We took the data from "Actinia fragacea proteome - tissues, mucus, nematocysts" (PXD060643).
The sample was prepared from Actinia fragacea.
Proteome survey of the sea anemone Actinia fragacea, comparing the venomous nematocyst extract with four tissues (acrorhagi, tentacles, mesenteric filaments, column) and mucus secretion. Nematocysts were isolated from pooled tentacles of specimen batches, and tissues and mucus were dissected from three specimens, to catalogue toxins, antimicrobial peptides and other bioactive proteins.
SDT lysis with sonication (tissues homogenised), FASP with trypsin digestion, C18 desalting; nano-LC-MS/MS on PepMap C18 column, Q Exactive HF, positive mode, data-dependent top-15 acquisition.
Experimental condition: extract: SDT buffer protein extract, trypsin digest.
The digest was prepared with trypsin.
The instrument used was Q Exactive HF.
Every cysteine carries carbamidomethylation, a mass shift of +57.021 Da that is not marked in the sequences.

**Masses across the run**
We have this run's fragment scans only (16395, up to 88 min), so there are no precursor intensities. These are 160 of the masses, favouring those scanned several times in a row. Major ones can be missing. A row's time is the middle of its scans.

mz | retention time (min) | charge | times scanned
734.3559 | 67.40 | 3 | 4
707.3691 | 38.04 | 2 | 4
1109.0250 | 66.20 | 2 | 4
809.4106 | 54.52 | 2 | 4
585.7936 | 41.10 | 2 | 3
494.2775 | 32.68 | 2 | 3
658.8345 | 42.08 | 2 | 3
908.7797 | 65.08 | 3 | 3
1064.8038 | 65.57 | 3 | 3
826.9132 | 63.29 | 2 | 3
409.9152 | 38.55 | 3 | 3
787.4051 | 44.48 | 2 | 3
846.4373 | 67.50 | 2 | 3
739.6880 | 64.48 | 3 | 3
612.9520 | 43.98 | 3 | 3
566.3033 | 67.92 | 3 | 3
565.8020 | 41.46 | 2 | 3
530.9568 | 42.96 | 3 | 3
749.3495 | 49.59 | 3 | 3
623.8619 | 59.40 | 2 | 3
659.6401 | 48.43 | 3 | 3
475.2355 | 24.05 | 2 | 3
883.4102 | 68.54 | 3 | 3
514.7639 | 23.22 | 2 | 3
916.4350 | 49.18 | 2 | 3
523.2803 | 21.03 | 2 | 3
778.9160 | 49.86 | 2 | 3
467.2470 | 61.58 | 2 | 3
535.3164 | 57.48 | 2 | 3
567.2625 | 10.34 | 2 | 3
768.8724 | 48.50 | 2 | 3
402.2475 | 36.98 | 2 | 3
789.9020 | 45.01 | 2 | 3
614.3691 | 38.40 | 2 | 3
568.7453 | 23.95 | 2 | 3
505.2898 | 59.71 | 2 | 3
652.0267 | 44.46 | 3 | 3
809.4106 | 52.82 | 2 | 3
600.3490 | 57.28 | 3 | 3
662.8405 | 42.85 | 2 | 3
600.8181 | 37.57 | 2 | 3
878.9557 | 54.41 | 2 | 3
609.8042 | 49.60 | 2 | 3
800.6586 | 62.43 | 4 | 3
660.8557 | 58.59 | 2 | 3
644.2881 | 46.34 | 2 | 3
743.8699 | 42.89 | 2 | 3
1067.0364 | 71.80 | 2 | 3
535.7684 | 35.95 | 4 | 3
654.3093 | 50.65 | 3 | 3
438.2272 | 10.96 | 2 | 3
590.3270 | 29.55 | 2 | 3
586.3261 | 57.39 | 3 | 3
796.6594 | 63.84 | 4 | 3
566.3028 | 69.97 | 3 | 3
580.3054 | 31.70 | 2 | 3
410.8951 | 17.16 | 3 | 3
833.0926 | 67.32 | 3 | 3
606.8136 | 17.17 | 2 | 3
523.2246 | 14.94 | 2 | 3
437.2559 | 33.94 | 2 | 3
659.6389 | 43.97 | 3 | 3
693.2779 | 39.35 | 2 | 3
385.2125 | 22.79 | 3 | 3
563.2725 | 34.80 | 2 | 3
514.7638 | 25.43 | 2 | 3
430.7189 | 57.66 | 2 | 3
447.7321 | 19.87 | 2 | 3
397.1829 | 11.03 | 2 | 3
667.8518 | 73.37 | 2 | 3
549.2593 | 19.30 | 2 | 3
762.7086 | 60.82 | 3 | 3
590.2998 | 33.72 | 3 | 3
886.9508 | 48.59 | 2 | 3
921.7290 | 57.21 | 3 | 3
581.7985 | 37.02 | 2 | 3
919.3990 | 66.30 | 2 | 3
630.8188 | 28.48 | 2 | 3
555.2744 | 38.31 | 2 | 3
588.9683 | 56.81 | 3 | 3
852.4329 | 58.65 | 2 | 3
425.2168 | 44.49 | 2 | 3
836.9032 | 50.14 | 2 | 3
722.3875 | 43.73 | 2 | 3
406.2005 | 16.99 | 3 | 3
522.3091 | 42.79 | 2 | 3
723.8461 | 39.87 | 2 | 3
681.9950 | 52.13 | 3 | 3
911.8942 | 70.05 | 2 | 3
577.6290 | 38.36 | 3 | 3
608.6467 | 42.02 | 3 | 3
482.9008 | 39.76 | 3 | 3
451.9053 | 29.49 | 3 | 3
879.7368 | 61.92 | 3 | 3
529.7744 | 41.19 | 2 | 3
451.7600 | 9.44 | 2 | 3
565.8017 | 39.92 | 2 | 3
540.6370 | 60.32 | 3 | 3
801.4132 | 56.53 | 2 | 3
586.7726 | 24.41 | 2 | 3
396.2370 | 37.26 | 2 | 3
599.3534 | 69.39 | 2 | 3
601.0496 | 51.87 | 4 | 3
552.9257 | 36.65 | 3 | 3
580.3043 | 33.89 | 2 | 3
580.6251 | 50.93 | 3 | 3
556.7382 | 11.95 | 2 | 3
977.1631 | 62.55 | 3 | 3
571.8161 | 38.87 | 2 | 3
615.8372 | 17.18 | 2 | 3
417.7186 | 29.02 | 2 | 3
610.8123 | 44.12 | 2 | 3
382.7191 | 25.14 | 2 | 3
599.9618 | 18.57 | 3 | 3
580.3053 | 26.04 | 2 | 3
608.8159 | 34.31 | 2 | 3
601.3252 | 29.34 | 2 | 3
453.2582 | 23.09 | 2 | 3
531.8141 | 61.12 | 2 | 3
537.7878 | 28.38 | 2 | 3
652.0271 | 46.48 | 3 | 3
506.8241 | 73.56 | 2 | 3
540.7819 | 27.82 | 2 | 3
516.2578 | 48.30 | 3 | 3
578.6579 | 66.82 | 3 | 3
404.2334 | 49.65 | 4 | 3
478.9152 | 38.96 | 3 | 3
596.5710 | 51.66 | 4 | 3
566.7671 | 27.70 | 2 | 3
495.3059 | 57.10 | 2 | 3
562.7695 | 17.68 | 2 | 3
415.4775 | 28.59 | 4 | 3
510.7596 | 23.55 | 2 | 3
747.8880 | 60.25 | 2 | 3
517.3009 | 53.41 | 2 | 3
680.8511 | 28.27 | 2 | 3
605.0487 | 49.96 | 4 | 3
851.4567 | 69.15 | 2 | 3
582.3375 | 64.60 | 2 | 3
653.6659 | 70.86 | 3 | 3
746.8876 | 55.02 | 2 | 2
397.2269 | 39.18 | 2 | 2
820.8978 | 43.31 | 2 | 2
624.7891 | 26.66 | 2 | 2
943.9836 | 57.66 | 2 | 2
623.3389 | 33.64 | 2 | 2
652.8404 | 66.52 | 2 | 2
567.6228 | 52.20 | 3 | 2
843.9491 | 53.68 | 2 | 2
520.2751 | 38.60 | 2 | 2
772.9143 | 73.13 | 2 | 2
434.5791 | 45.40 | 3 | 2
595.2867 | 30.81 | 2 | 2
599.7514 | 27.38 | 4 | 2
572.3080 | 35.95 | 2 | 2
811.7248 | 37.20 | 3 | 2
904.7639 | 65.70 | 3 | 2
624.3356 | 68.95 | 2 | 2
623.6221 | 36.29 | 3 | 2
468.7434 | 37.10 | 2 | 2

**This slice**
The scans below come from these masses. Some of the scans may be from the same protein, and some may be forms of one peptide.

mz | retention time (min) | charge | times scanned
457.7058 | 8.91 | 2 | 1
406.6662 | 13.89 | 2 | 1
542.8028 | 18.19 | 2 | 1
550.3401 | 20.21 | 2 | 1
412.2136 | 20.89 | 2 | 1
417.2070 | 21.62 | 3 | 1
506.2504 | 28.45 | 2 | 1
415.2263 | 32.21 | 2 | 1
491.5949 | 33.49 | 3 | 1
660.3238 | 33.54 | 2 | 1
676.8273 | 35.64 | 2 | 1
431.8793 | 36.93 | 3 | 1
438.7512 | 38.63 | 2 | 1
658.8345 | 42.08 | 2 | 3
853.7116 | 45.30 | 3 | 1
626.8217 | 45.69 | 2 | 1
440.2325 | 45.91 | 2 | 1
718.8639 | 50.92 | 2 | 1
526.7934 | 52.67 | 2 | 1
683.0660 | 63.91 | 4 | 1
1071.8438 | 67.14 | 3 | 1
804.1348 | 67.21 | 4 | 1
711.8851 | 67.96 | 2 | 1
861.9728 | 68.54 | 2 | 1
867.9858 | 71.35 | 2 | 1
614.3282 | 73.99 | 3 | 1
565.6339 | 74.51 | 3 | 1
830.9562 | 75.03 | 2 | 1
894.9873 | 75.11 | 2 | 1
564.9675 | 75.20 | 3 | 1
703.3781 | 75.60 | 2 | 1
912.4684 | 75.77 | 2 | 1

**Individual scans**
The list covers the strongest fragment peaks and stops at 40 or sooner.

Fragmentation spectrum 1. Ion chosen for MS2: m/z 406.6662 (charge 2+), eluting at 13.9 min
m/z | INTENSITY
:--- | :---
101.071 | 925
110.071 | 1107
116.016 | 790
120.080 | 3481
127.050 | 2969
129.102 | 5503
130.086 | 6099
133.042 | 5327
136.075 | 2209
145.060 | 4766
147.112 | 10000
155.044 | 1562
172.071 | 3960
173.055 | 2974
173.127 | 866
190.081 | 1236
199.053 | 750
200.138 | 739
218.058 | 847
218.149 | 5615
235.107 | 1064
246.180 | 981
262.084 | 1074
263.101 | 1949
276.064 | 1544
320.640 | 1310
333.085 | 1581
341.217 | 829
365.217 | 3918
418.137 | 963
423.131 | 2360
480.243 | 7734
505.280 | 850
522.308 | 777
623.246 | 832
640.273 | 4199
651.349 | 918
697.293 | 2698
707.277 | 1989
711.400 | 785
Peptide call: DGCDFAK
Certainty: 99%
Protein: Fructose-bisphosphate aldolase (LOC116288771, A0A6P8H7K2, Actinia tenebrosa)
Annotation: 120.080: imm(F) | 129.102: y(1)-H2O | 130.086: y(1)-NH3 | 133.042: imm(C(cam)) | 145.060: a(2) | 147.112: y(1) | 155.044: b(2)-H2O | 173.055: b(2) | 200.138: y(2)-H2O | 218.058: internal GC | 218.149: y(2) | 235.107: internal DF-CO | 263.101: internal DF | 276.064: internal CD | 320.640: y(5)++ | 333.085: b(3) | 365.217: y(3) | 423.131: internal CDF | 480.243: y(4) | 623.246: y(5)-NH3 | 640.273: y(5) | 697.293: y(6)

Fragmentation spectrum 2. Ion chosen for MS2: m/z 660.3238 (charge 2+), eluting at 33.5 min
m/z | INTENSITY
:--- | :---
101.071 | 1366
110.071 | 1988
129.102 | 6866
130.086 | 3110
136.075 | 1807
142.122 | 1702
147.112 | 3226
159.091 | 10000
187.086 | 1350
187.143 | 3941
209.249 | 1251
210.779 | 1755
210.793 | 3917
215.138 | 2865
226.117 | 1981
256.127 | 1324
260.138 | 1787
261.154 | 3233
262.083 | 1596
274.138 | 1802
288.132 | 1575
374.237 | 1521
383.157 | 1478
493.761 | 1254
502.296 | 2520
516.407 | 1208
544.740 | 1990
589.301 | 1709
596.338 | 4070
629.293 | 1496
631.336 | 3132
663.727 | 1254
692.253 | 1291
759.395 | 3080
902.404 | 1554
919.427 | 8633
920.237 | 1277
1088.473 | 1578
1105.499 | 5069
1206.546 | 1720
Peptide call: LTWCQEQINK
Certainty: 99%
Protein: Tauropine dehydrogenase-like (LOC116298753, A0A6P8I762, Actinia tenebrosa)
Annotation: 101.071: imm(Q) | 129.102: y(1)-H2O | 130.086: y(1)-NH3 | 147.112: y(1) | 159.091: imm(W) | 187.143: a(2) | 215.138: b(2) | 260.138: internal TW-CO | 261.154: y(2) | 288.132: internal TW | 374.237: y(3) | 502.296: y(4) | 544.740: y(8)-NH3++ | 631.336: y(5) | 759.395: y(6) | 902.404: y(7)-NH3 | 919.427: y(7) | 1088.473: y(8)-NH3 | 1105.499: y(8) | 1206.546: y(9)

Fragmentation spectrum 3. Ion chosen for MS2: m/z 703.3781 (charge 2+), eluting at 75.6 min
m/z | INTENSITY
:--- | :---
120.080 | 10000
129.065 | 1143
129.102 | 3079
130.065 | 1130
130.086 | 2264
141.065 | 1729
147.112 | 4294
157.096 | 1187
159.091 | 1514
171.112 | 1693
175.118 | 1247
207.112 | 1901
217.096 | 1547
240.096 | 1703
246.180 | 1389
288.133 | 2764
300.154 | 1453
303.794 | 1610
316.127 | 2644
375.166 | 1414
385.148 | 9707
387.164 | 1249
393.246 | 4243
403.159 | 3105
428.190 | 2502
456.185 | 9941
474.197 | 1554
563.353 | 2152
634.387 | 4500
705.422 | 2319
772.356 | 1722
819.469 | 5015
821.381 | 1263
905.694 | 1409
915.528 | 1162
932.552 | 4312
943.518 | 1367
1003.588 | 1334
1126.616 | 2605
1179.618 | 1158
Peptide call: [-17.0265]-QGFSALNAAGIFVK
Certainty: 99%
Protein: Epoxide hydrolase 1-like (LOC116306879, A0A6P8IZD5, Actinia tenebrosa)
Annotation: 120.080: imm(F) | 129.065: internal AG | 129.102: y(1)-H2O | 130.086: y(1)-NH3 | 141.065: a(2) | 147.112: y(1) | 171.112: internal GI | 246.180: y(2) | 288.133: a(3) | 316.127: b(3) | 375.166: a(4) | 385.148: b(4)-H2O | 393.246: y(3) | 403.159: b(4) | 456.185: b(5)-H2O | 474.197: b(5) | 563.353: y(5) | 634.387: y(6) | 705.422: y(7) | 772.356: b(8) | 819.469: y(8) | 915.528: y(9)-NH3 | 932.552: y(9) | 1003.588: y(10)

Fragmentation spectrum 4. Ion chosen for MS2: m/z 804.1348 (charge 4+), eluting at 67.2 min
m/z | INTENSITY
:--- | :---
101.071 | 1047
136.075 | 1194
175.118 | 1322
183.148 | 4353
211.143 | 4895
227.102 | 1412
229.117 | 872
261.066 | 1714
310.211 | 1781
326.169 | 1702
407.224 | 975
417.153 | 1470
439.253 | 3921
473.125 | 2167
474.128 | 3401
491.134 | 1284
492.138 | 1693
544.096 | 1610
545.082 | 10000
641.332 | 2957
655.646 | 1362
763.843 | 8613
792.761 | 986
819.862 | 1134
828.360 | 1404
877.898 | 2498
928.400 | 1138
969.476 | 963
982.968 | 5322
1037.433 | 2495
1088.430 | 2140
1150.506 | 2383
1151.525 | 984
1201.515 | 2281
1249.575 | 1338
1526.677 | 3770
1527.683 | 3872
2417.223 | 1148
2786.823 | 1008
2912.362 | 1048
Peptide call: YATICQQN[+0.9840]GIVPIVEPEVLCDGDHSLER
Certainty: 75%
Competing matches: YATICQ[+0.9840]QNGIVPIVEPEVLCDGDHSLER (5%); YATICQQ[+0.9840]NGIVPIVEPEVLCDGDHSLER (5%)
Protein: Fructose-bisphosphate aldolase (LOC116288771, A0A6P8H7K2, Actinia tenebrosa)
Annotation (best match): 101.071: imm(Q) | 136.075: imm(Y) | 175.118: y(1) | 183.148: internal PI-CO | 211.143: internal PI | 227.102: internal EP | 229.117: internal VE | 310.211: internal IVP | 326.169: internal VEP | 417.153: internal CQQ | 439.253: internal PIVE | 641.332: y(5) | 655.646: y(17)+++ | 763.843: y(13)++ | 819.862: y(14)-NH3++ | 828.360: y(14)++ | 877.898: y(15)++ | 928.400: y(8) | 982.968: y(17)++ | 1037.433: b(9) | 1088.430: y(9) | 1150.506: b(10) | 1201.515: y(10) | 1249.575: b(11) | 1526.677: y(13) | 1527.683: y(13) 13C

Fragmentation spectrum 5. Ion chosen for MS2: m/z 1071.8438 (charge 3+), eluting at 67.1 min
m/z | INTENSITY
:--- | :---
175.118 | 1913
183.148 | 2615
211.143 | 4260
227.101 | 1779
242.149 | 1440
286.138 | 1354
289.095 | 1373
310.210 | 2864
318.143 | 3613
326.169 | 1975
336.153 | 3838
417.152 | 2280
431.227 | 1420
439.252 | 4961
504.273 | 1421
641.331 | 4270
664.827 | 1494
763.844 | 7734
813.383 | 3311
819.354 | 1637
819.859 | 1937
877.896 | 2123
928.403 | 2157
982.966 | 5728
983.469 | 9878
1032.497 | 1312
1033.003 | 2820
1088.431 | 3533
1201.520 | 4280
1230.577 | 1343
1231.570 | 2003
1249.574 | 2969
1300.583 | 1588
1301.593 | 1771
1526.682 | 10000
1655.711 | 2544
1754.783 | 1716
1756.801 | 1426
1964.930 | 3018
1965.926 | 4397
Peptide call: YATICQQN[+0.9840]GIVPIVEPEVLCDGDHSLER
Certainty: 80%
Competing matches: YATICQ[+0.9840]QNGIVPIVEPEVLCDGDHSLER (5%); YATICQQ[+0.9840]NGIVPIVEPEVLCDGDHSLER (5%)
Protein: Fructose-bisphosphate aldolase (LOC116288771, A0A6P8H7K2, Actinia tenebrosa)
Annotation (best match): 175.118: y(1) | 183.148: internal PI-CO | 211.143: internal PI | 227.101: internal EP | 286.138: internal N[+0.9840]GI | 289.095: internal CQ | 310.210: internal IVP | 318.143: b(3)-H2O | 326.169: internal VEP | 336.153: b(3) | 417.152: internal CQQ | 431.227: b(4)-H2O | 439.252: internal PIVE | 504.273: y(4) | 641.331: y(5) | 763.844: y(13)++ | 813.383: y(7) | 819.354: y(14)-H2O++ | 819.859: y(14)-NH3++ | 877.896: y(15)++ | 928.403: y(8) | 982.966: y(17)++ | 983.469: y(17)++ 13C | 1032.497: y(18)++ | 1033.003: y(18)++ 13C | 1088.431: y(9) | 1201.520: y(10) | 1230.577: y(22)-NH3++ | 1231.570: b(11)-H2O | 1249.574: b(11) | 1300.583: y(11) | 1301.593: y(11) 13C | 1526.682: y(13) | 1655.711: y(14) | 1754.783: y(15) | 1964.930: y(17) | 1965.926: y(17) 13C

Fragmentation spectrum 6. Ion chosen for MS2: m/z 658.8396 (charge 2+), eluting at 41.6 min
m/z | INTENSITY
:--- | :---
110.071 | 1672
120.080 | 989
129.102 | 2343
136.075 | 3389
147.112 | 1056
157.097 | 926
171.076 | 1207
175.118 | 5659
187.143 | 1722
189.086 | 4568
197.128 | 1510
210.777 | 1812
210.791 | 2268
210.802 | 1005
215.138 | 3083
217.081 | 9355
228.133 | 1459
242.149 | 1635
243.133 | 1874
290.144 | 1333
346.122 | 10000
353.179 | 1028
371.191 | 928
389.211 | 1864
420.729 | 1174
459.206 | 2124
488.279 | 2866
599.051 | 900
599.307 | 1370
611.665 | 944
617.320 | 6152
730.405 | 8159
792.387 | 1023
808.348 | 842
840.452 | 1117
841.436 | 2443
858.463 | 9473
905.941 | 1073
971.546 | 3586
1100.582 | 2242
Peptide call: SEEIQIEVVDR
Certainty: 99%
Protein: Flotillin-2a-like (LOC116288931, A0A6P8H8U5, Actinia tenebrosa)
Annotation: 175.118: y(1) | 189.086: a(2) | 215.138: internal EI-CO | 217.081: b(2) | 242.149: internal IQ | 243.133: internal EI | 290.144: y(2) | 346.122: b(3) | 353.179: internal EIQ-H2O | 371.191: internal EIQ | 389.211: y(3) | 420.729: y(7)-H2O++ | 459.206: b(4) | 488.279: y(4) | 599.307: y(5)-H2O | 617.320: y(5) | 730.405: y(6) | 840.452: y(7)-H2O | 841.436: y(7)-NH3 | 858.463: y(7) | 971.546: y(8) | 1100.582: y(9)

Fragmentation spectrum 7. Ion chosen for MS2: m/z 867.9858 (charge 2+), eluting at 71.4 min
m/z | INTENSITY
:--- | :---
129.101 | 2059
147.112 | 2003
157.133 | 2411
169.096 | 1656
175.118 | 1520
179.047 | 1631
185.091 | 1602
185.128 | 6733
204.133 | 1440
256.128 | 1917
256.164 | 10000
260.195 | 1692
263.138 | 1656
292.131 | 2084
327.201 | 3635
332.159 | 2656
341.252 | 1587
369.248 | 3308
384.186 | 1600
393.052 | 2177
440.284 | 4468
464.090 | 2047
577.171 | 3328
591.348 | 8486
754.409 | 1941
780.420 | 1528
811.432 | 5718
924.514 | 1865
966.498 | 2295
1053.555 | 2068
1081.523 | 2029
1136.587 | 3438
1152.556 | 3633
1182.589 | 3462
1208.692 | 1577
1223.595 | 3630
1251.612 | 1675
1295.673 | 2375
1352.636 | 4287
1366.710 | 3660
Peptide call: ALAIAIEEIGYPAYIK
Certainty: 99%
Protein: Endothelin-converting enzyme 1-like isoform X2 (LOC116304220, A0A6P8IRK7, Actinia tenebrosa)
Annotation: 129.101: y(1)-H2O | 147.112: y(1) | 157.133: a(2) | 169.096: internal PA | 185.128: b(2) | 256.164: b(3) | 260.195: y(2) | 332.159: internal YPA | 341.252: a(4) | 369.248: b(4) | 440.284: b(5) | 591.348: y(5) | 754.409: y(6) | 811.432: y(7) | 924.514: y(8) | 1053.555: y(9) | 1182.589: y(10) | 1295.673: y(11) | 1366.710: y(12)

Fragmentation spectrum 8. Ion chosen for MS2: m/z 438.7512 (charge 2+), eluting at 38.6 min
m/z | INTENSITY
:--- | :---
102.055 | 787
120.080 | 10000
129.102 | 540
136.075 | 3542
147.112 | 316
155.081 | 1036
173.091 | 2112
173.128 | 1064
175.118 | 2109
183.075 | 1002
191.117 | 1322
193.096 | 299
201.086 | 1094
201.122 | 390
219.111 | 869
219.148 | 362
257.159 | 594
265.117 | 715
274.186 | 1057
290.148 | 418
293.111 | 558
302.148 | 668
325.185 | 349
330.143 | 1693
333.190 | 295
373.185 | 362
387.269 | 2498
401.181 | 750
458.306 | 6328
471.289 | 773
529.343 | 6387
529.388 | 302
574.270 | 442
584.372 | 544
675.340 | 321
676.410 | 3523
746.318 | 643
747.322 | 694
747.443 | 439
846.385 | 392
Peptide call: EAFAALVR
Certainty: 99%
Protein: Flotillin-2a-like (LOC116288931, A0A6P8H8U5, Actinia tenebrosa)
Annotation: 102.055: a(1) | 120.080: imm(F) | 173.091: a(2) | 175.118: y(1) | 183.075: b(2)-H2O | 191.117: internal AF-CO | 201.086: b(2) | 219.111: internal AF | 257.159: y(2)-NH3 | 274.186: y(2) | 290.148: internal AFA | 330.143: b(3)-H2O | 387.269: y(3) | 401.181: b(4)-H2O | 458.306: y(4) | 529.343: y(5) | 676.410: y(6) | 747.443: y(7)

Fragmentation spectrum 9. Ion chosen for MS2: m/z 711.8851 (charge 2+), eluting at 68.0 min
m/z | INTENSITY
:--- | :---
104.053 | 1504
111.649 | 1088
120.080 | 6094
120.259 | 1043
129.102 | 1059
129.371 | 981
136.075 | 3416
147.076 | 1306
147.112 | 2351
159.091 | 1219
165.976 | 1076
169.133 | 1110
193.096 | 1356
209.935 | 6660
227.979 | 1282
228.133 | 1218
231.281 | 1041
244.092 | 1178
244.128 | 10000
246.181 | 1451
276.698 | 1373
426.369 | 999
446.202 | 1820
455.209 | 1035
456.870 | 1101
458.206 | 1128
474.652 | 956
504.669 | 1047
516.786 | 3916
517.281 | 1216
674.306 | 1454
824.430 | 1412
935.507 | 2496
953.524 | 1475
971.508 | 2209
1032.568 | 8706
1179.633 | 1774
Peptide call: SGVFPSNFVELVK
Certainty: 90%
Protein: CD2-associated protein-like (LOC116306658, A0A6P8IYL2, Actinia tenebrosa)
Annotation: 120.080: imm(F) | 129.102: y(1)-H2O | 147.112: y(1) | 244.128: b(3) | 246.181: y(2) | 446.202: internal FPSN | 516.786: y(9)++ | 674.306: internal PSNFVE | 935.507: y(8) | 1032.568: y(9) | 1179.633: y(10)

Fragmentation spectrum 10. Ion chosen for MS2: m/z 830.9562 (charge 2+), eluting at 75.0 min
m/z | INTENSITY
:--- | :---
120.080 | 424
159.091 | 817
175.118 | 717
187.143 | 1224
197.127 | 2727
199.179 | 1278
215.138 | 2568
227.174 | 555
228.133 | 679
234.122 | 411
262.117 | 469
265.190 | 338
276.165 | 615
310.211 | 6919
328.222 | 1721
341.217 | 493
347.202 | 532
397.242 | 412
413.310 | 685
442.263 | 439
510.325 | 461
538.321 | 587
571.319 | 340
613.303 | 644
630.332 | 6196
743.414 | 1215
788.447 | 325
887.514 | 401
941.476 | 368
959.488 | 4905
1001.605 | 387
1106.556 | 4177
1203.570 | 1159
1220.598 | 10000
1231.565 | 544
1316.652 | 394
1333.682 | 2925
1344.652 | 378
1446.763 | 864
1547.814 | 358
Peptide call: ITLINFESLPWATR
Certainty: 99%
Protein: Tauropine dehydrogenase-like (LOC116298753, A0A6P8I762, Actinia tenebrosa)
Annotation: 120.080: imm(F) | 159.091: imm(W) | 175.118: y(1) | 187.143: a(2) | 197.127: b(2)-H2O | 199.179: internal LI-CO | 215.138: b(2) | 227.174: internal LI | 228.133: internal IN | 234.122: internal NF-CO | 262.117: internal NF | 276.165: y(2) | 310.211: b(3)-H2O | 328.222: b(3) | 341.217: internal LIN | 347.202: y(3) | 442.263: internal TLIN | 538.321: b(5)-NH3 | 613.303: y(5)-NH3 | 630.332: y(5) | 743.414: y(6) | 941.476: y(8)-H2O | 959.488: y(8) | 1106.556: y(9) | 1203.570: y(10)-NH3 | 1220.598: y(10) | 1316.652: y(11)-NH3 | 1333.682: y(11) | 1446.763: y(12) | 1547.814: y(13)

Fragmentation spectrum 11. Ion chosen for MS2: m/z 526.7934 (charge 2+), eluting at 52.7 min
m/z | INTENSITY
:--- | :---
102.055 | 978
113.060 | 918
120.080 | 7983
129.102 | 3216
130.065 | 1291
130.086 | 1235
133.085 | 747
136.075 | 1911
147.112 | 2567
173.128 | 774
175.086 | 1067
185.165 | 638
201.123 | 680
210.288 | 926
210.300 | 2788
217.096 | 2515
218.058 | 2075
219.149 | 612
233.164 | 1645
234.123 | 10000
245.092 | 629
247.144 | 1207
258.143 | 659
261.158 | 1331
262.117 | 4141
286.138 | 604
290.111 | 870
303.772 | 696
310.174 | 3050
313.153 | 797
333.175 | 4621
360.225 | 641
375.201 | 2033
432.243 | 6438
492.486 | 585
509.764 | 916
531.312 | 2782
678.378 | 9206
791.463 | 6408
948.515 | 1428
Peptide call: NFIFVVGEK
Certainty: 99%
Protein: threonine--tRNA ligase (LOC116290783, A0A6P8HM74, Actinia tenebrosa)
Annotation: 102.055: imm(E) | 120.080: imm(F) | 129.102: y(1)-H2O | 130.086: y(1)-NH3 | 147.112: y(1) | 219.149: internal FV-CO | 233.164: internal FI-CO | 234.123: a(2) | 245.092: b(2)-NH3 | 247.144: internal FV | 258.143: y(2)-H2O | 261.158: internal FI | 262.117: b(2) | 286.138: internal VGE | 333.175: y(3) | 360.225: internal IFV | 375.201: b(3) | 432.243: y(4) | 531.312: y(5) | 678.378: y(6) | 791.463: y(7)

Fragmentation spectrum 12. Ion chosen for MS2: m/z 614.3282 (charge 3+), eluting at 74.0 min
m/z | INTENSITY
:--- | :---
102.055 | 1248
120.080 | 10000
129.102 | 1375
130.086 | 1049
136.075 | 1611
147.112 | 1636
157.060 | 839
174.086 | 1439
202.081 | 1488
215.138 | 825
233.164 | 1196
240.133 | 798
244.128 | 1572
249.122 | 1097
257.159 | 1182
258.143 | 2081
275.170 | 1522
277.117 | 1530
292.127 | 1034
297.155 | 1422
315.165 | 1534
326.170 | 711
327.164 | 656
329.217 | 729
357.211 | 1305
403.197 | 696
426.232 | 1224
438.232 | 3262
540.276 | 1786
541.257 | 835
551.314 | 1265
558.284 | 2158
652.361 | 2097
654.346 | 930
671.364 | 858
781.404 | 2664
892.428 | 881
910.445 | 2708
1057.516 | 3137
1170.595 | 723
Peptide call: NSISGVILFEETLYQK
Certainty: 99%
Protein: Fructose-bisphosphate aldolase (LOC116288771, A0A6P8H7K2, Actinia tenebrosa)
Annotation: 102.055: imm(E) | 120.080: imm(F) | 129.102: y(1)-H2O | 130.086: y(1)-NH3 | 136.075: imm(Y) | 147.112: y(1) | 174.086: a(2) | 202.081: b(2) | 215.138: internal TL | 244.128: internal SGV | 249.122: internal FE-CO | 257.159: y(2)-H2O | 258.143: y(2)-NH3 | 275.170: y(2) | 277.117: internal FE | 292.127: internal YQ | 297.155: b(3)-H2O | 315.165: b(3) | 357.211: internal ISGV | 438.232: y(3) | 540.276: b(6)-H2O | 541.257: b(6)-NH3 | 551.314: y(4) | 558.284: b(6) | 652.361: y(5) | 654.346: b(7)-NH3 | 671.364: b(7) | 781.404: y(6) | 892.428: y(7)-H2O | 910.445: y(7) | 1057.516: y(8) | 1170.595: y(9)

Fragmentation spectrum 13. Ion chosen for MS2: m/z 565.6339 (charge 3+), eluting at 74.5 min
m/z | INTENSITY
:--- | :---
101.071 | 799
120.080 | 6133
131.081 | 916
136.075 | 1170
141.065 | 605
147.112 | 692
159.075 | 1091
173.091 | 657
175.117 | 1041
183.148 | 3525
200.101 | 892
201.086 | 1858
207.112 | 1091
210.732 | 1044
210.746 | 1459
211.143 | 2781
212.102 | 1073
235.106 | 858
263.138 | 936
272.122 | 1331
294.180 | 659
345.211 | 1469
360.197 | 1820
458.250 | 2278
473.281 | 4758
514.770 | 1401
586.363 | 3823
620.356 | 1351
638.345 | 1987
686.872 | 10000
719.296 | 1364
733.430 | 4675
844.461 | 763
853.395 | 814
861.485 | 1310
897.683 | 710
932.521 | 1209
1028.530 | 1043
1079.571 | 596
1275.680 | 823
Peptide call: GTAEAVSFAQFLINAR
Certainty: 99%
Protein: Poly(RC)-binding protein 3-like (LOC116296707, A0A6P8HW35, Actinia tenebrosa)
Annotation: 101.071: imm(Q) | 120.080: imm(F) | 131.081: a(2) | 141.065: b(2)-H2O | 159.075: b(2) | 173.091: internal TA | 175.117: y(1) | 200.101: internal AQ | 201.086: internal AE | 207.112: internal SF-CO | 212.102: b(3)-H2O | 235.106: internal SF | 272.122: internal AEA | 360.197: y(3) | 458.250: y(8)-NH3++ | 473.281: y(4) | 586.363: y(5) | 733.430: y(6) | 844.461: y(7)-NH3 | 861.485: y(7) | 932.521: y(8)

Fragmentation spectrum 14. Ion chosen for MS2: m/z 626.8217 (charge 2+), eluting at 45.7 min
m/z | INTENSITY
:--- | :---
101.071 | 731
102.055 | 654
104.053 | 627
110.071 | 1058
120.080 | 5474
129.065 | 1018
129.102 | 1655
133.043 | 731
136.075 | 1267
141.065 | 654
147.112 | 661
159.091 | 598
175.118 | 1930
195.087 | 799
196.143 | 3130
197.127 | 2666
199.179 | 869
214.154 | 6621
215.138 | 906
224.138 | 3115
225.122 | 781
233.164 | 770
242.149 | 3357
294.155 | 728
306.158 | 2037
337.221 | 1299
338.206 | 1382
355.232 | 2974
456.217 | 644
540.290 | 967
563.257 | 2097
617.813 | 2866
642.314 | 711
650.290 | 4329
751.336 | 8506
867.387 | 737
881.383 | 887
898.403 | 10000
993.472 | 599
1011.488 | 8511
Peptide call: QLLFTSGAEMR
Certainty: 99%
Protein: Fructose-bisphosphate aldolase (LOC116288771, A0A6P8H7K2, Actinia tenebrosa)
Annotation: 101.071: a(1) | 102.055: imm(E) | 104.053: imm(M) | 120.080: imm(F) | 129.065: internal GA | 175.118: y(1) | 214.154: a(2) | 224.138: b(2)-H2O | 225.122: b(2)-NH3 | 242.149: b(2) | 306.158: y(2) | 337.221: b(3)-H2O | 338.206: b(3)-NH3 | 355.232: b(3) | 563.257: y(5) | 617.813: p-H2O++ | 650.290: y(6) | 751.336: y(7) | 881.383: y(8)-NH3 | 898.403: y(8) | 993.472: y(9)-H2O | 1011.488: y(9)

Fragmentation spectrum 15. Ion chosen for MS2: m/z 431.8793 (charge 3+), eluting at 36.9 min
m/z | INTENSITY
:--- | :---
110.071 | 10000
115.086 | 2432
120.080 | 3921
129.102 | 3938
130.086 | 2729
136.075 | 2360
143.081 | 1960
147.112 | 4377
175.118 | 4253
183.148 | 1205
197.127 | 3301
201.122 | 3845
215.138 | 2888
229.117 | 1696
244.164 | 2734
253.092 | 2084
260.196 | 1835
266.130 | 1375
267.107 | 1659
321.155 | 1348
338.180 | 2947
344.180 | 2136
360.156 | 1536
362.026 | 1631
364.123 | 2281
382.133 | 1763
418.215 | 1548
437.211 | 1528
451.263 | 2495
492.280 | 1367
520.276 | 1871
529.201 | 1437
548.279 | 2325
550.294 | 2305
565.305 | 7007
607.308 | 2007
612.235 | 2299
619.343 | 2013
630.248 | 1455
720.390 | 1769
Peptide call: EHDFTVNLYR
Certainty: 99%
Protein: a variant or close relative of Tauropine dehydrogenase-like (LOC116298753, A0A6P8I762, Actinia tenebrosa)
Annotation: 110.071: imm(H) | 120.080: imm(F) | 136.075: imm(Y) | 175.118: y(1) | 201.122: internal TV | 253.092: internal HD | 267.107: b(2) | 321.155: y(2)-NH3 | 338.180: y(2) | 364.123: b(3)-H2O | 382.133: b(3) | 451.263: y(3) | 529.201: b(4) | 548.279: y(4)-NH3 | 565.305: y(4) | 612.235: b(5)-H2O | 630.248: b(5)

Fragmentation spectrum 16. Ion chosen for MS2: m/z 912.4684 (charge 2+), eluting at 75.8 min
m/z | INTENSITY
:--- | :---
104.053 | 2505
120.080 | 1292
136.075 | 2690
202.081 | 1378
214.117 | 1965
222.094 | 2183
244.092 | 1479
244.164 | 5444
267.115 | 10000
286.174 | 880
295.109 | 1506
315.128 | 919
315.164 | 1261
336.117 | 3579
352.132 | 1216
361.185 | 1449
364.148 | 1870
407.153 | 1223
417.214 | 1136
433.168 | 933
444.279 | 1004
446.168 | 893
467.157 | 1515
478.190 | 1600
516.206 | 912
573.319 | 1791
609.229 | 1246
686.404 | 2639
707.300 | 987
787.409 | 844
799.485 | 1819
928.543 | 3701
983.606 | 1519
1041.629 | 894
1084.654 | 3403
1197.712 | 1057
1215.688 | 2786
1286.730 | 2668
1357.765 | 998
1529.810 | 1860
Peptide call: MYGDAAMTALILESLPK
Certainty: 99%
Protein: Flotillin-2a-like (LOC116288931, A0A6P8H8U5, Actinia tenebrosa)
Annotation: 104.053: imm(M) | 136.075: imm(Y) | 244.092: internal GDA | 244.164: y(2) | 267.115: a(2) | 286.174: internal TAL | 295.109: b(2) | 315.128: internal GDAA | 336.117: internal YGD | 352.132: b(3) | 407.153: internal YGDA | 417.214: internal MTAL | 444.279: y(4) | 467.157: b(4) | 573.319: y(5) | 609.229: b(6) | 686.404: y(6) | 799.485: y(7) | 983.606: y(9) | 1084.654: y(10) | 1215.688: y(11) | 1286.730: y(12) | 1357.765: y(13) | 1529.810: y(15)

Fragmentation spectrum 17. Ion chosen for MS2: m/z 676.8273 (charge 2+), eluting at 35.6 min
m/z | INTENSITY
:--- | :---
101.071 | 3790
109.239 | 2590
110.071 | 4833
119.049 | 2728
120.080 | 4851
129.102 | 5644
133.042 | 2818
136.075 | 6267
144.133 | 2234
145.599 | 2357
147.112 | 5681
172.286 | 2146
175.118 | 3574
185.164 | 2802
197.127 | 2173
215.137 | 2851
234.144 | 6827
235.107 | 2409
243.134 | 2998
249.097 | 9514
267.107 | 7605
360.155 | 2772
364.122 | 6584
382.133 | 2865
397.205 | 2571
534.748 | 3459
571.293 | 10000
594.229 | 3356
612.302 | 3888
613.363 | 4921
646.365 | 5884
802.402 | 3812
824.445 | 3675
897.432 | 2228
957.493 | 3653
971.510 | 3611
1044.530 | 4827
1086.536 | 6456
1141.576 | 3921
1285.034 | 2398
Peptide call: EHDFTVNLYSK
Certainty: 99%
Protein: a variant or close relative of Tauropine dehydrogenase-like (LOC116298753, A0A6P8I762, Actinia tenebrosa)
Annotation: 110.071: imm(H) | 120.080: imm(F) | 129.102: y(1)-H2O | 136.075: imm(Y) | 147.112: y(1) | 234.144: y(2) | 249.097: b(2)-H2O | 267.107: b(2) | 364.122: b(3)-H2O | 382.133: b(3) | 397.205: y(3) | 612.302: y(10)++ | 824.445: y(7) | 971.510: y(8) | 1086.536: y(9)

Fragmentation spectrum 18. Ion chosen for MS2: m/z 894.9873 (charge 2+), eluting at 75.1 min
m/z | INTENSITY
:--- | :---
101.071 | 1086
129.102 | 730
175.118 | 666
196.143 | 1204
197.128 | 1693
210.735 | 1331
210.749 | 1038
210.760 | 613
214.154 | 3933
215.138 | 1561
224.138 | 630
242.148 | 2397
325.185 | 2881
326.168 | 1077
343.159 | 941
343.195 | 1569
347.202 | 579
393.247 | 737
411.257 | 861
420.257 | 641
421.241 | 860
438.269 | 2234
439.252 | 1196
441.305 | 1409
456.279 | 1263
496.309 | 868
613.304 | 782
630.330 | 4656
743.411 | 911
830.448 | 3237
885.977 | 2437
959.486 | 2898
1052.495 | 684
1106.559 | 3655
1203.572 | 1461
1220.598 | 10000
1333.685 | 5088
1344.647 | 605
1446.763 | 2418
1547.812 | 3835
Compared with scan 10, the neutral mass is about 128.06 Da heavier. Shared peaks include scan 10's y(5), y(6), y(8), y(9), y(10), y(11), y(12) and y(13). Shifted by that mass: scan 10's b(2) to 343.195 (b(3) here), b(3) to 456.279 (b(4) here).
Peptide call: QITLINFESLPWATR
Certainty: 99%
Protein: Tauropine dehydrogenase-like (LOC116298753, A0A6P8I762, Actinia tenebrosa)
Annotation: 101.071: a(1) | 175.118: y(1) | 197.128: internal IT-H2O | 214.154: a(2) | 215.138: internal IT | 224.138: b(2)-H2O | 242.148: b(2) | 325.185: b(3)-H2O | 326.168: b(3)-NH3 | 343.195: b(3) | 347.202: y(3) | 438.269: b(4)-H2O | 439.252: b(4)-NH3 | 441.305: internal ITLI | 456.279: b(4) | 613.304: y(5)-NH3 | 630.330: y(5) | 743.411: y(6) | 830.448: y(7) | 885.977: p-H2O++ | 959.486: y(8) | 1106.559: y(9) | 1203.572: y(10)-NH3 | 1220.598: y(10) | 1333.685: y(11) | 1446.763: y(12) | 1547.812: y(13)

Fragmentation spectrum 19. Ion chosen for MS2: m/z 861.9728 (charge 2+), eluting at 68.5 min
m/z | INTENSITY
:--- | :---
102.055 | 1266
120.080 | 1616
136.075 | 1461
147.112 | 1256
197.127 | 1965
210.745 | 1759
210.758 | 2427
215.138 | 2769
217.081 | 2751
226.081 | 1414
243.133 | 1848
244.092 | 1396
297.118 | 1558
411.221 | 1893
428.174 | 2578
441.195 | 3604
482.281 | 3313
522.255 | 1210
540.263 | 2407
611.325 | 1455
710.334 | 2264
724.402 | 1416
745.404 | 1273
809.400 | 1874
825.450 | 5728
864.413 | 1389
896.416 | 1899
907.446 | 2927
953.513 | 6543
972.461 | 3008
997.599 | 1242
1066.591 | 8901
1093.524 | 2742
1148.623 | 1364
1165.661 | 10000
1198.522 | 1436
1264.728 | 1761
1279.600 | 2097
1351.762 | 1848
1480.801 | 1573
Peptide call: EIESVVLQTLEGHLR
Certainty: 99%
Protein: Flotillin-2a-like (LOC116288931, A0A6P8H8U5, Actinia tenebrosa)
Annotation: 102.055: a(1) | 215.138: a(2) | 217.081: internal ES | 243.133: b(2) | 441.195: b(4)-H2O | 482.281: y(4) | 540.263: b(5)-H2O | 611.325: y(5) | 724.402: y(6) | 825.450: y(7) | 953.513: y(8) | 1066.591: y(9) | 1148.623: y(10)-NH3 | 1165.661: y(10) | 1264.728: y(11) | 1351.762: y(12) | 1480.801: y(13)

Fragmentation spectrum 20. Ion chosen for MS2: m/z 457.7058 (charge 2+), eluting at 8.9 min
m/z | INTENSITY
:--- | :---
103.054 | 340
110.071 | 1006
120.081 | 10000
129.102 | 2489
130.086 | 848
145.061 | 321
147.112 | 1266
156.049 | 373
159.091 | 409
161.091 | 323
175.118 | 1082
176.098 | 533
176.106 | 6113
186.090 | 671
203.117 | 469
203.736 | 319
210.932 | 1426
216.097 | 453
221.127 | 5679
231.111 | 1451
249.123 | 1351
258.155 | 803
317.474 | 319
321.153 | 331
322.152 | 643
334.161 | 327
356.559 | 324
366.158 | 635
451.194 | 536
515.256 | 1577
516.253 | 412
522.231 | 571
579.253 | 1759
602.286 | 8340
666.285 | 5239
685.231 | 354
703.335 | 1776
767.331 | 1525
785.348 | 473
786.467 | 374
Peptide call: FTSGAEM[+15.9949]R
Certainty: 99%
Protein: Fructose-bisphosphate aldolase (LOC116288771, A0A6P8H7K2, Actinia tenebrosa)
Annotation: 120.081: imm(F) | 145.061: internal SG | 175.118: y(1) | 216.097: internal SGA | 221.127: a(2) | 231.111: b(2)-H2O | 249.123: b(2) | 258.155: y(2)-CH4SO | 322.152: y(2) | 451.194: y(3) | 515.256: y(5)-CH4SO | 522.231: y(4) | 579.253: y(5) | 602.286: y(6)-CH4SO | 666.285: y(6) | 703.335: y(7)-CH4SO | 767.331: y(7)

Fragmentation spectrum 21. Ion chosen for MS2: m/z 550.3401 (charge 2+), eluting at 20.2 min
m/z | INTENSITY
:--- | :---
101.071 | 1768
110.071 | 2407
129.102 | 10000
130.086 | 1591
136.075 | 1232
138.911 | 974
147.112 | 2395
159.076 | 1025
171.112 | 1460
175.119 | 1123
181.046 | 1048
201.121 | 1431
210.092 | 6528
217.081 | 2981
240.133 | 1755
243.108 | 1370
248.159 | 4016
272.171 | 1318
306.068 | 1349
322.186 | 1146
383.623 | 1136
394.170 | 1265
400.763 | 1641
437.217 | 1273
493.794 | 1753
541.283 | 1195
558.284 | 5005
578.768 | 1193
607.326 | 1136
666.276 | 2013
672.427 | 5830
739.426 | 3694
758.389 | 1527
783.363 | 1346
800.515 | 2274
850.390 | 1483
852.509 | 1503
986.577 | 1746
Peptide call: IGEKPTLITK
Certainty: 99%
Protein: a variant or close relative of Tauropine dehydrogenase-like (LOC116298753, A0A6P8I762, Actinia tenebrosa)
Annotation: 129.102: y(1)-H2O | 130.086: y(1)-NH3 | 147.112: y(1) | 171.112: b(2) | 248.159: y(2) | 400.763: y(7)++ | 493.794: y(9)++ | 672.427: y(6) | 739.426: b(7) | 800.515: y(7) | 852.509: b(8) | 986.577: y(9)

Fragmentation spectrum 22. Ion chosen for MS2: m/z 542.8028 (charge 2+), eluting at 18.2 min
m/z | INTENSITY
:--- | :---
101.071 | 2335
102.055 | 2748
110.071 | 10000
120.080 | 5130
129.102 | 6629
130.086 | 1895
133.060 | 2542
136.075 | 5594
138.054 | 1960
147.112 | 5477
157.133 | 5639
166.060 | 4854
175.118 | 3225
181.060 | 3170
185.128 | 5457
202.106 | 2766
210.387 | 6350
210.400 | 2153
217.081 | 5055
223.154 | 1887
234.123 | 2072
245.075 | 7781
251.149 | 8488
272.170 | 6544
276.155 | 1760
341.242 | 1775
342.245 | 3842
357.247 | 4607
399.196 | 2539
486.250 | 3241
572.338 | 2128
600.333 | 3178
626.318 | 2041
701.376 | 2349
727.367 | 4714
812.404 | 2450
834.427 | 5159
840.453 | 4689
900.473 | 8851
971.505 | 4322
Peptide call: IAAQENTPIK
Certainty: 99%
Protein: threonine--tRNA ligase (LOC116290783, A0A6P8HM74, Actinia tenebrosa)
Annotation: 101.071: imm(Q) | 102.055: imm(E) | 129.102: y(1)-H2O | 130.086: y(1)-NH3 | 147.112: y(1) | 157.133: a(2) | 185.128: b(2) | 357.247: y(3) | 486.250: y(9)++ | 572.338: y(5) | 701.376: y(6) | 812.404: y(7)-NH3 | 900.473: y(8) | 971.505: y(9)

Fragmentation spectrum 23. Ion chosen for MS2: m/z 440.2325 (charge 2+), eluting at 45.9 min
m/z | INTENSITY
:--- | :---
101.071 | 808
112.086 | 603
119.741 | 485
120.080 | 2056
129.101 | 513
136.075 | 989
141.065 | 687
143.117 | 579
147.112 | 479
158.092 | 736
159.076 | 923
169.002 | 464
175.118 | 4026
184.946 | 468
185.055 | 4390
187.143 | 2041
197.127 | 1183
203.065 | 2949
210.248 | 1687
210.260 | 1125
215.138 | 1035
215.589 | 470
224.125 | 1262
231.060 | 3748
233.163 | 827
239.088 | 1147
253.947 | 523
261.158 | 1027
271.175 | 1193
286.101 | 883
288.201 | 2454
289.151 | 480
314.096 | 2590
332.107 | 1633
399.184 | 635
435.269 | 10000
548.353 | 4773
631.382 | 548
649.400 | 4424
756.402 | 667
Peptide call: DDTLFLR
Certainty: 99%
Protein: 60 kDa heat shock protein, mitochondrial-like (LOC116296731, A0A6P8HZE9, Actinia tenebrosa)
Annotation: 112.086: imm(R-NH3) | 120.080: imm(F) | 158.092: y(1)-NH3 | 175.118: y(1) | 187.143: internal TL-CO | 197.127: internal TL-H2O | 203.065: a(2) | 215.138: internal TL | 231.060: b(2) | 233.163: internal LF-CO | 261.158: internal LF | 271.175: y(2)-NH3 | 288.201: y(2) | 314.096: b(3)-H2O | 332.107: b(3) | 435.269: y(3) | 548.353: y(4) | 649.400: y(5)

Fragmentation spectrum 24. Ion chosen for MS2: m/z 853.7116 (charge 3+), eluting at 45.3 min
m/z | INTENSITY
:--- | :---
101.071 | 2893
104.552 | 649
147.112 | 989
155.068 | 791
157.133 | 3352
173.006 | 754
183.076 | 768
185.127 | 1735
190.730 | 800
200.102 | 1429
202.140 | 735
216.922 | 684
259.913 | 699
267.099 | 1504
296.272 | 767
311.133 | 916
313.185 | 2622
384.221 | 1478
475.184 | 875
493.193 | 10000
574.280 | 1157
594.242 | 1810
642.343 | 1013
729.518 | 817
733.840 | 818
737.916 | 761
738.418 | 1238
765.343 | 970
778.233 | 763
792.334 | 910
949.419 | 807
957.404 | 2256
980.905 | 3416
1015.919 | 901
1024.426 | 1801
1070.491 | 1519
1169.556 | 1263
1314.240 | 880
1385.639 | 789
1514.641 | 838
Peptide call: AIQAQSPDTDM[+15.9949]SEVIDMHTYYK
Certainty: 90%
Protein: Tauropine dehydrogenase-like (LOC116298753, A0A6P8I762, Actinia tenebrosa)
Annotation: 101.071: imm(Q) | 147.112: y(1) | 157.133: a(2) | 185.127: b(2) | 200.102: internal QA | 313.185: b(3) | 384.221: b(4) | 574.280: y(4) | 792.334: y(20)+++ | 957.404: y(7) | 980.905: y(16)++ | 1015.919: y(17)-NH3++ | 1024.426: y(17)++ | 1070.491: y(8) | 1169.556: y(9) | 1385.639: y(11) | 1514.641: y(12)-H2O

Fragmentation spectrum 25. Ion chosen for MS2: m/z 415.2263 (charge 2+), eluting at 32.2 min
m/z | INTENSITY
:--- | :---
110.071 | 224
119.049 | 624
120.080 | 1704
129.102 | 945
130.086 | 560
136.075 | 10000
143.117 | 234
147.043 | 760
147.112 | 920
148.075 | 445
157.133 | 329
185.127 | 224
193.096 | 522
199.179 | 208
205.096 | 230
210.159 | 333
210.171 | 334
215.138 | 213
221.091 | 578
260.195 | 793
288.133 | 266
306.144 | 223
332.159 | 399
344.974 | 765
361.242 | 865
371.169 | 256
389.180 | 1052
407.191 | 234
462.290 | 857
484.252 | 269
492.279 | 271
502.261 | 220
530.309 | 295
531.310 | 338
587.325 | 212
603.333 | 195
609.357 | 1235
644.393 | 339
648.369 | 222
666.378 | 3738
Peptide call: YGFTTLK
Certainty: 99%
Protein: Tauropine dehydrogenase-like (LOC116298753, A0A6P8I762, Actinia tenebrosa)
Annotation: 120.080: imm(F) | 129.102: y(1)-H2O | 130.086: y(1)-NH3 | 136.075: imm(Y) | 147.112: y(1) | 193.096: a(2) | 205.096: internal GF | 215.138: internal TL | 221.091: b(2) | 260.195: y(2) | 288.133: internal GFT-H2O | 306.144: internal GFT | 361.242: y(3) | 407.191: internal GFTT | 462.290: y(4) | 609.357: y(5) | 648.369: y(6)-H2O | 666.378: y(6)

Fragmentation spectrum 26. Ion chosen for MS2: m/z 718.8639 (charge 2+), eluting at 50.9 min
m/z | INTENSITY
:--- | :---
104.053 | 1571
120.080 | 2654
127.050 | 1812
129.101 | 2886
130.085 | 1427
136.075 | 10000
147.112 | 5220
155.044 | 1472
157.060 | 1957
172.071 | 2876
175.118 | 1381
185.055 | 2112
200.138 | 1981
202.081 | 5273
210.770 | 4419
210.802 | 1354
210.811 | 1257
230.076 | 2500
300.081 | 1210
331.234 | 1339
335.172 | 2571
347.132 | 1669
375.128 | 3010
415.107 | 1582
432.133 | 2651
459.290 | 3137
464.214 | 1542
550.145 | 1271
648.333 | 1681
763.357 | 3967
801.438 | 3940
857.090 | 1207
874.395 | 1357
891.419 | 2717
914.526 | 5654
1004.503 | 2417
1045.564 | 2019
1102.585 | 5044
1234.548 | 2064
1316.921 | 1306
Peptide call: GNYGMLDQVQALK
Certainty: 99%
Protein: Carboxylic ester hydrolase (LOC116297944, A0A6P8I2T5, Actinia tenebrosa)
Annotation: 104.053: imm(M) | 129.101: y(1)-H2O | 130.085: y(1)-NH3 | 136.075: imm(Y) | 147.112: y(1) | 155.044: b(2)-NH3 | 172.071: b(2) | 331.234: y(3) | 375.128: b(4)-NH3 | 459.290: y(4) | 801.438: y(7) | 914.526: y(8) | 1045.564: y(9) | 1102.585: y(10)

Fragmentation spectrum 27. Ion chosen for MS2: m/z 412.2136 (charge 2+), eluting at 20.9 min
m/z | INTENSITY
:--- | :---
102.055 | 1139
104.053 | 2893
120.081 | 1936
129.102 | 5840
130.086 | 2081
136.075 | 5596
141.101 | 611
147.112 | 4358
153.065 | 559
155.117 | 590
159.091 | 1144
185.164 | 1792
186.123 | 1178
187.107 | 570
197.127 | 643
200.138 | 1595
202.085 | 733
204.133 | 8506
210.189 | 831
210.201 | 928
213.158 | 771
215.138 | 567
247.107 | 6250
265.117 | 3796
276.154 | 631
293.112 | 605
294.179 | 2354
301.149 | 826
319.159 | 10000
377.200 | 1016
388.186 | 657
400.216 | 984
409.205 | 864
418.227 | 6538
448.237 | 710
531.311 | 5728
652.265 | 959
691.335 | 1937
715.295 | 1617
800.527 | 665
Peptide call: EYLVDGK
Certainty: 99%
Protein: Tauropine dehydrogenase-like (LOC116298753, A0A6P8I762, Actinia tenebrosa)
Annotation: 102.055: a(1) | 129.102: y(1)-H2O | 130.086: y(1)-NH3 | 136.075: imm(Y) | 147.112: y(1) | 185.164: internal LV-CO | 186.123: y(2)-H2O | 187.107: y(2)-NH3 | 204.133: y(2) | 213.158: internal LV | 265.117: a(2) | 293.112: b(2) | 301.149: y(3)-H2O | 319.159: y(3) | 388.186: b(3)-H2O | 400.216: y(4)-H2O | 418.227: y(4) | 531.311: y(5)

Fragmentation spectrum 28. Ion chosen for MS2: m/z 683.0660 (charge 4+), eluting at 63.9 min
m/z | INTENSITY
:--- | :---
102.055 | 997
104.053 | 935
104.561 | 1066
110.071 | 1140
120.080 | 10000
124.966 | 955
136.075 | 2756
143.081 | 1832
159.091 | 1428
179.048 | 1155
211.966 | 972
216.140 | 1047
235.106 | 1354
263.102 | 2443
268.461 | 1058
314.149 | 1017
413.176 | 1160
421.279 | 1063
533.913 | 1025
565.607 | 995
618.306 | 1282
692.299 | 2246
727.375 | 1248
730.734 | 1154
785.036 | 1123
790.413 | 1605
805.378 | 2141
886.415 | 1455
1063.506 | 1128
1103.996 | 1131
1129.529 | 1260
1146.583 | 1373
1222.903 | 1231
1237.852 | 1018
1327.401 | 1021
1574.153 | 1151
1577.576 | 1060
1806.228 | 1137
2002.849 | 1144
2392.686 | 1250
Peptide call: FDDPEGQAVFWHSSAHILGEAMER
Certainty: 60%
Protein: threonine--tRNA ligase (LOC116290783, A0A6P8HM74, Actinia tenebrosa), if the peptide is right
Annotation: 102.055: imm(E) | 104.053: imm(M) | 110.071: imm(H) | 120.080: imm(F) | 159.091: imm(W) | 235.106: a(2) | 263.102: b(2) | 692.299: y(6) | 805.378: y(7) | 1063.506: y(19)++ | 1103.996: b(20)-NH3++

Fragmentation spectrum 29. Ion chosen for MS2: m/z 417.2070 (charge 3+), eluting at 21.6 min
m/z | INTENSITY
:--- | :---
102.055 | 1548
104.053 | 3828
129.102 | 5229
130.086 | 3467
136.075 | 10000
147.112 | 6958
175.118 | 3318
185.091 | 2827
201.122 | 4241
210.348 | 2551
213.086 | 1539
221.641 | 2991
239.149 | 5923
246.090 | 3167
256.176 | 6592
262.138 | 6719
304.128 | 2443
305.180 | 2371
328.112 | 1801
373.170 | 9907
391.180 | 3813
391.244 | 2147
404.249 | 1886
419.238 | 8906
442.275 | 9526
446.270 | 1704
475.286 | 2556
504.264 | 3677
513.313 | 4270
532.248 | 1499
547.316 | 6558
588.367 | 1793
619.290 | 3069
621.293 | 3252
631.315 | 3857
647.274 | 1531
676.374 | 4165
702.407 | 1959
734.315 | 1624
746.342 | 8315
Peptide call: VRYPDDIEDK
Certainty: 99%
Protein: Tauropine dehydrogenase-like (LOC116298753, A0A6P8I762, Actinia tenebrosa)
Annotation: 102.055: imm(E) | 129.102: y(1)-H2O | 130.086: y(1)-NH3 | 136.075: imm(Y) | 147.112: y(1) | 185.091: internal PD-CO | 213.086: internal PD | 239.149: b(2)-NH3 | 256.176: b(2) | 262.138: y(2) | 328.112: internal PDD | 373.170: y(3)-H2O | 391.180: y(3) | 391.244: a(3) | 419.238: b(3) | 504.264: y(4) | 532.248: internal RYPD | 619.290: y(5) | 631.315: b(5) | 734.315: y(6) | 746.342: b(6)

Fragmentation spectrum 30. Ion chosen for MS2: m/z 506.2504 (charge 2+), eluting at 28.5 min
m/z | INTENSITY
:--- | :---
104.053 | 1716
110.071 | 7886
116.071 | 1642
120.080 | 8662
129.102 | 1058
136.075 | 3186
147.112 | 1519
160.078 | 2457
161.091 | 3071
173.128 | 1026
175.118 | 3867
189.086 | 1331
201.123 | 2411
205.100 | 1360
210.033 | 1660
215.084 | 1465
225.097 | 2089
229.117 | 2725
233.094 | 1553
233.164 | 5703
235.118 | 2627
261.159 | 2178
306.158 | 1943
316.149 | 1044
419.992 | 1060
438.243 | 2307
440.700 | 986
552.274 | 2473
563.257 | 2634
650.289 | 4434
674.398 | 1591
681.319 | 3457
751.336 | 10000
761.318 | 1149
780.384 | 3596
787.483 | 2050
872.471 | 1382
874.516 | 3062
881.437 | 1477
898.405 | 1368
Compared with scan 14, this peptide measures about 241.14 Da lighter. Recurring here: that scan's y(1), y(2), y(5), y(6), y(7) and y(8).
Peptide call: LFTSGAEMR
Certainty: 99%
Protein: Fructose-bisphosphate aldolase (LOC116288771, A0A6P8H7K2, Actinia tenebrosa)
Annotation: 104.053: imm(M) | 120.080: imm(F) | 161.091: internal TS-CO | 175.118: y(1) | 189.086: internal TS | 233.164: a(2) | 261.159: b(2) | 306.158: y(2) | 440.700: y(8)-H2O++ | 563.257: y(5) | 650.289: y(6) | 751.336: y(7) | 898.405: y(8)

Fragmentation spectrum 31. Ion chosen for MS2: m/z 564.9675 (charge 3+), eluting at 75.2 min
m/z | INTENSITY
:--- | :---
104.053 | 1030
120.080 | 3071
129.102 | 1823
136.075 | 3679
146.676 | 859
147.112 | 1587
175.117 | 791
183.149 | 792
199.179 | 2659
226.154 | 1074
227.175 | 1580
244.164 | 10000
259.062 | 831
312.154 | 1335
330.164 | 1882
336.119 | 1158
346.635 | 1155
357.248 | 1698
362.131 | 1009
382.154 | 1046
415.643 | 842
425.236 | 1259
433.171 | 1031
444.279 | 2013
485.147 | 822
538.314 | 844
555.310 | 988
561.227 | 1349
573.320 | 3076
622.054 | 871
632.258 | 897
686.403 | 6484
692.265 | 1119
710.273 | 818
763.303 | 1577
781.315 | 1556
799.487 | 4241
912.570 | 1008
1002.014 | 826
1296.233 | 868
Against scan 16, the neutral mass is about 131.04 Da lighter. Shared peaks include that scan's y(2), y(4), y(5), y(6) and y(7). Moved by the same mass: scan 16's b(4) to 336.119 (b(3) here).
Peptide call: YGDAAMTALILESLPK
Certainty: 99%
Protein: Flotillin-2a-like (LOC116288931, A0A6P8H8U5, Actinia tenebrosa)
Annotation: 104.053: imm(M) | 129.102: y(1)-H2O | 136.075: imm(Y) | 147.112: y(1) | 199.179: internal LI-CO | 226.154: y(2)-H2O | 227.175: internal LI | 244.164: y(2) | 312.154: internal LES-H2O | 330.164: internal LES | 336.119: b(3) | 357.248: y(3) | 444.279: y(4) | 555.310: y(5)-H2O | 573.320: y(5) | 686.403: y(6) | 692.265: b(7)-H2O | 710.273: b(7) | 763.303: b(8)-H2O | 781.315: b(8) | 799.487: y(7) | 912.570: y(8)

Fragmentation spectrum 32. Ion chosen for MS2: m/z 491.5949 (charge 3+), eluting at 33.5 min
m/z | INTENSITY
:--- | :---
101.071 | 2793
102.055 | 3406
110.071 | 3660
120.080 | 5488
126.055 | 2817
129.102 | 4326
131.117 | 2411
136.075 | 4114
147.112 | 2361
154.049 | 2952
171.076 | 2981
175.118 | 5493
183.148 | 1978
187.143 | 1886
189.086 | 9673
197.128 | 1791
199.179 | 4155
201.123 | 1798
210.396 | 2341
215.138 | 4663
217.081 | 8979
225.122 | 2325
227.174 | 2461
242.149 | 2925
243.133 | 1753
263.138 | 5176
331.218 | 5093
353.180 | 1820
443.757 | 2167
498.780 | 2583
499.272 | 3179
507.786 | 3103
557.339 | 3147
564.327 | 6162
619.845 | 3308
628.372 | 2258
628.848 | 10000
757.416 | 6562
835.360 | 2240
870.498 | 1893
Peptide call: SEEIQIEVVDRR
Certainty: 99%
Protein: Flotillin-2a-like (LOC116288931, A0A6P8H8U5, Actinia tenebrosa)
Annotation: 101.071: imm(Q) | 102.055: imm(E) | 175.118: y(1) | 189.086: a(2) | 215.138: internal EI-CO | 217.081: b(2) | 225.122: internal EI-H2O | 242.149: internal IQ | 243.133: internal EI | 331.218: y(2) | 443.757: y(7)++ | 498.780: y(8)-H2O++ | 499.272: y(8)-NH3++ | 507.786: y(8)++ | 564.327: y(9)++ | 619.845: y(10)-H2O++ | 628.848: y(10)++

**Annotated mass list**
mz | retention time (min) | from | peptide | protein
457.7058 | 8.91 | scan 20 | FTSGAEM[+15.9949]R | Fructose-bisphosphate aldolase (A0A6P8H7K2)
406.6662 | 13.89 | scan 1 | DGCDFAK | Fructose-bisphosphate aldolase (A0A6P8H7K2)
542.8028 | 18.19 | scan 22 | IAAQENTPIK | threonine--tRNA ligase (A0A6P8HM74)
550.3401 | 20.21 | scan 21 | IGEKPTLITK | a variant or close relative of Tauropine dehydrogenase-like (A0A6P8I762)
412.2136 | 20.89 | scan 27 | EYLVDGK | Tauropine dehydrogenase-like (A0A6P8I762)
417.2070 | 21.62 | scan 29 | VRYPDDIEDK | Tauropine dehydrogenase-like (A0A6P8I762)
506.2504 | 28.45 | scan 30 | LFTSGAEMR | Fructose-bisphosphate aldolase (A0A6P8H7K2)
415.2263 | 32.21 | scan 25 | YGFTTLK | Tauropine dehydrogenase-like (A0A6P8I762)
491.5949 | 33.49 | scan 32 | SEEIQIEVVDRR | Flotillin-2a-like (A0A6P8H8U5)
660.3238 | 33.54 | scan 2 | LTWCQEQINK | Tauropine dehydrogenase-like (A0A6P8I762)
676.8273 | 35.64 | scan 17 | EHDFTVNLYSK | a variant or close relative of Tauropine dehydrogenase-like (A0A6P8I762)
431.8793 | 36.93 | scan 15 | EHDFTVNLYR | a variant or close relative of Tauropine dehydrogenase-like (A0A6P8I762)
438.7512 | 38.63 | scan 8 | EAFAALVR | Flotillin-2a-like (A0A6P8H8U5)
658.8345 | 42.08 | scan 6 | SEEIQIEVVDR | Flotillin-2a-like (A0A6P8H8U5)
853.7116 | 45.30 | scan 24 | AIQAQSPDTDM[+15.9949]SEVIDMHTYYK | Tauropine dehydrogenase-like (A0A6P8I762)
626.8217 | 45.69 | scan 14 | QLLFTSGAEMR | Fructose-bisphosphate aldolase (A0A6P8H7K2)
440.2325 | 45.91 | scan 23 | DDTLFLR | 60 kDa heat shock protein, mitochondrial-like (A0A6P8HZE9)
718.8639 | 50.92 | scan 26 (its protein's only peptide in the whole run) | GNYGMLDQVQALK | Carboxylic ester hydrolase (A0A6P8I2T5) (rests on one peptide)
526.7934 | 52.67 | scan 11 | NFIFVVGEK | threonine--tRNA ligase (A0A6P8HM74)
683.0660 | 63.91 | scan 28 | FDDPEGQAVFWHSSAHILGEAMER (uncertain) | threonine--tRNA ligase (A0A6P8HM74), if the peptide is right
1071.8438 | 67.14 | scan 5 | YATICQQN[+0.9840]GIVPIVEPEVLCDGDHSLER (site uncertain) | Fructose-bisphosphate aldolase (A0A6P8H7K2)
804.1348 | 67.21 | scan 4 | YATICQQN[+0.9840]GIVPIVEPEVLCDGDHSLER (site uncertain) | Fructose-bisphosphate aldolase (A0A6P8H7K2)
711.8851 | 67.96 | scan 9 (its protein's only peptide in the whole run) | SGVFPSNFVELVK | CD2-associated protein-like (A0A6P8IYL2) (rests on one peptide)
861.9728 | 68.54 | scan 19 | EIESVVLQTLEGHLR | Flotillin-2a-like (A0A6P8H8U5)
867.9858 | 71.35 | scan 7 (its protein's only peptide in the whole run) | ALAIAIEEIGYPAYIK | Endothelin-converting enzyme 1-like isoform X2 (A0A6P8IRK7) (rests on one peptide)
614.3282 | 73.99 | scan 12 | NSISGVILFEETLYQK | Fructose-bisphosphate aldolase (A0A6P8H7K2)
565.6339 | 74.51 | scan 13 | GTAEAVSFAQFLINAR | Poly(RC)-binding protein 3-like (A0A6P8HW35)
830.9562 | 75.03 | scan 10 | ITLINFESLPWATR | Tauropine dehydrogenase-like (A0A6P8I762)
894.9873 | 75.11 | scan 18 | QITLINFESLPWATR | Tauropine dehydrogenase-like (A0A6P8I762)
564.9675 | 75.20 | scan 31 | YGDAAMTALILESLPK | Flotillin-2a-like (A0A6P8H8U5)
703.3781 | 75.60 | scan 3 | [-17.0265]-QGFSALNAAGIFVK | Epoxide hydrolase 1-like (A0A6P8IZD5)
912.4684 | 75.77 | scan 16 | MYGDAAMTALILESLPK | Flotillin-2a-like (A0A6P8H8U5)

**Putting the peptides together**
- Scans 1, 4, 5, 12, 14, 20 and 30: 6 peptides of Fructose-bisphosphate aldolase (LOC116288771, A0A6P8H7K2, Actinia tenebrosa). These scans cover residues 58-84, 138-144 and 171-198 of its 359 residues.
- Scans 2, 10, 15, 17, 18, 21, 24, 25, 27 and 29: 10 peptides of Tauropine dehydrogenase-like (LOC116298753, A0A6P8I762, Actinia tenebrosa) or of its close relatives.
- Scans 6, 8, 16, 19, 31 and 32: 6 peptides of Flotillin-2a-like (LOC116288931, A0A6P8H8U5, Actinia tenebrosa). These scans cover residues 98-112, 128-135, 254-265 and 350-366 of its 427 residues.
- Scans 11 and 22: 2 peptides of threonine--tRNA ligase (LOC116290783, A0A6P8HM74, Actinia tenebrosa). These scans cover residues 103-112 and 699-707 of its 751 residues. Scan 28 may belong here too.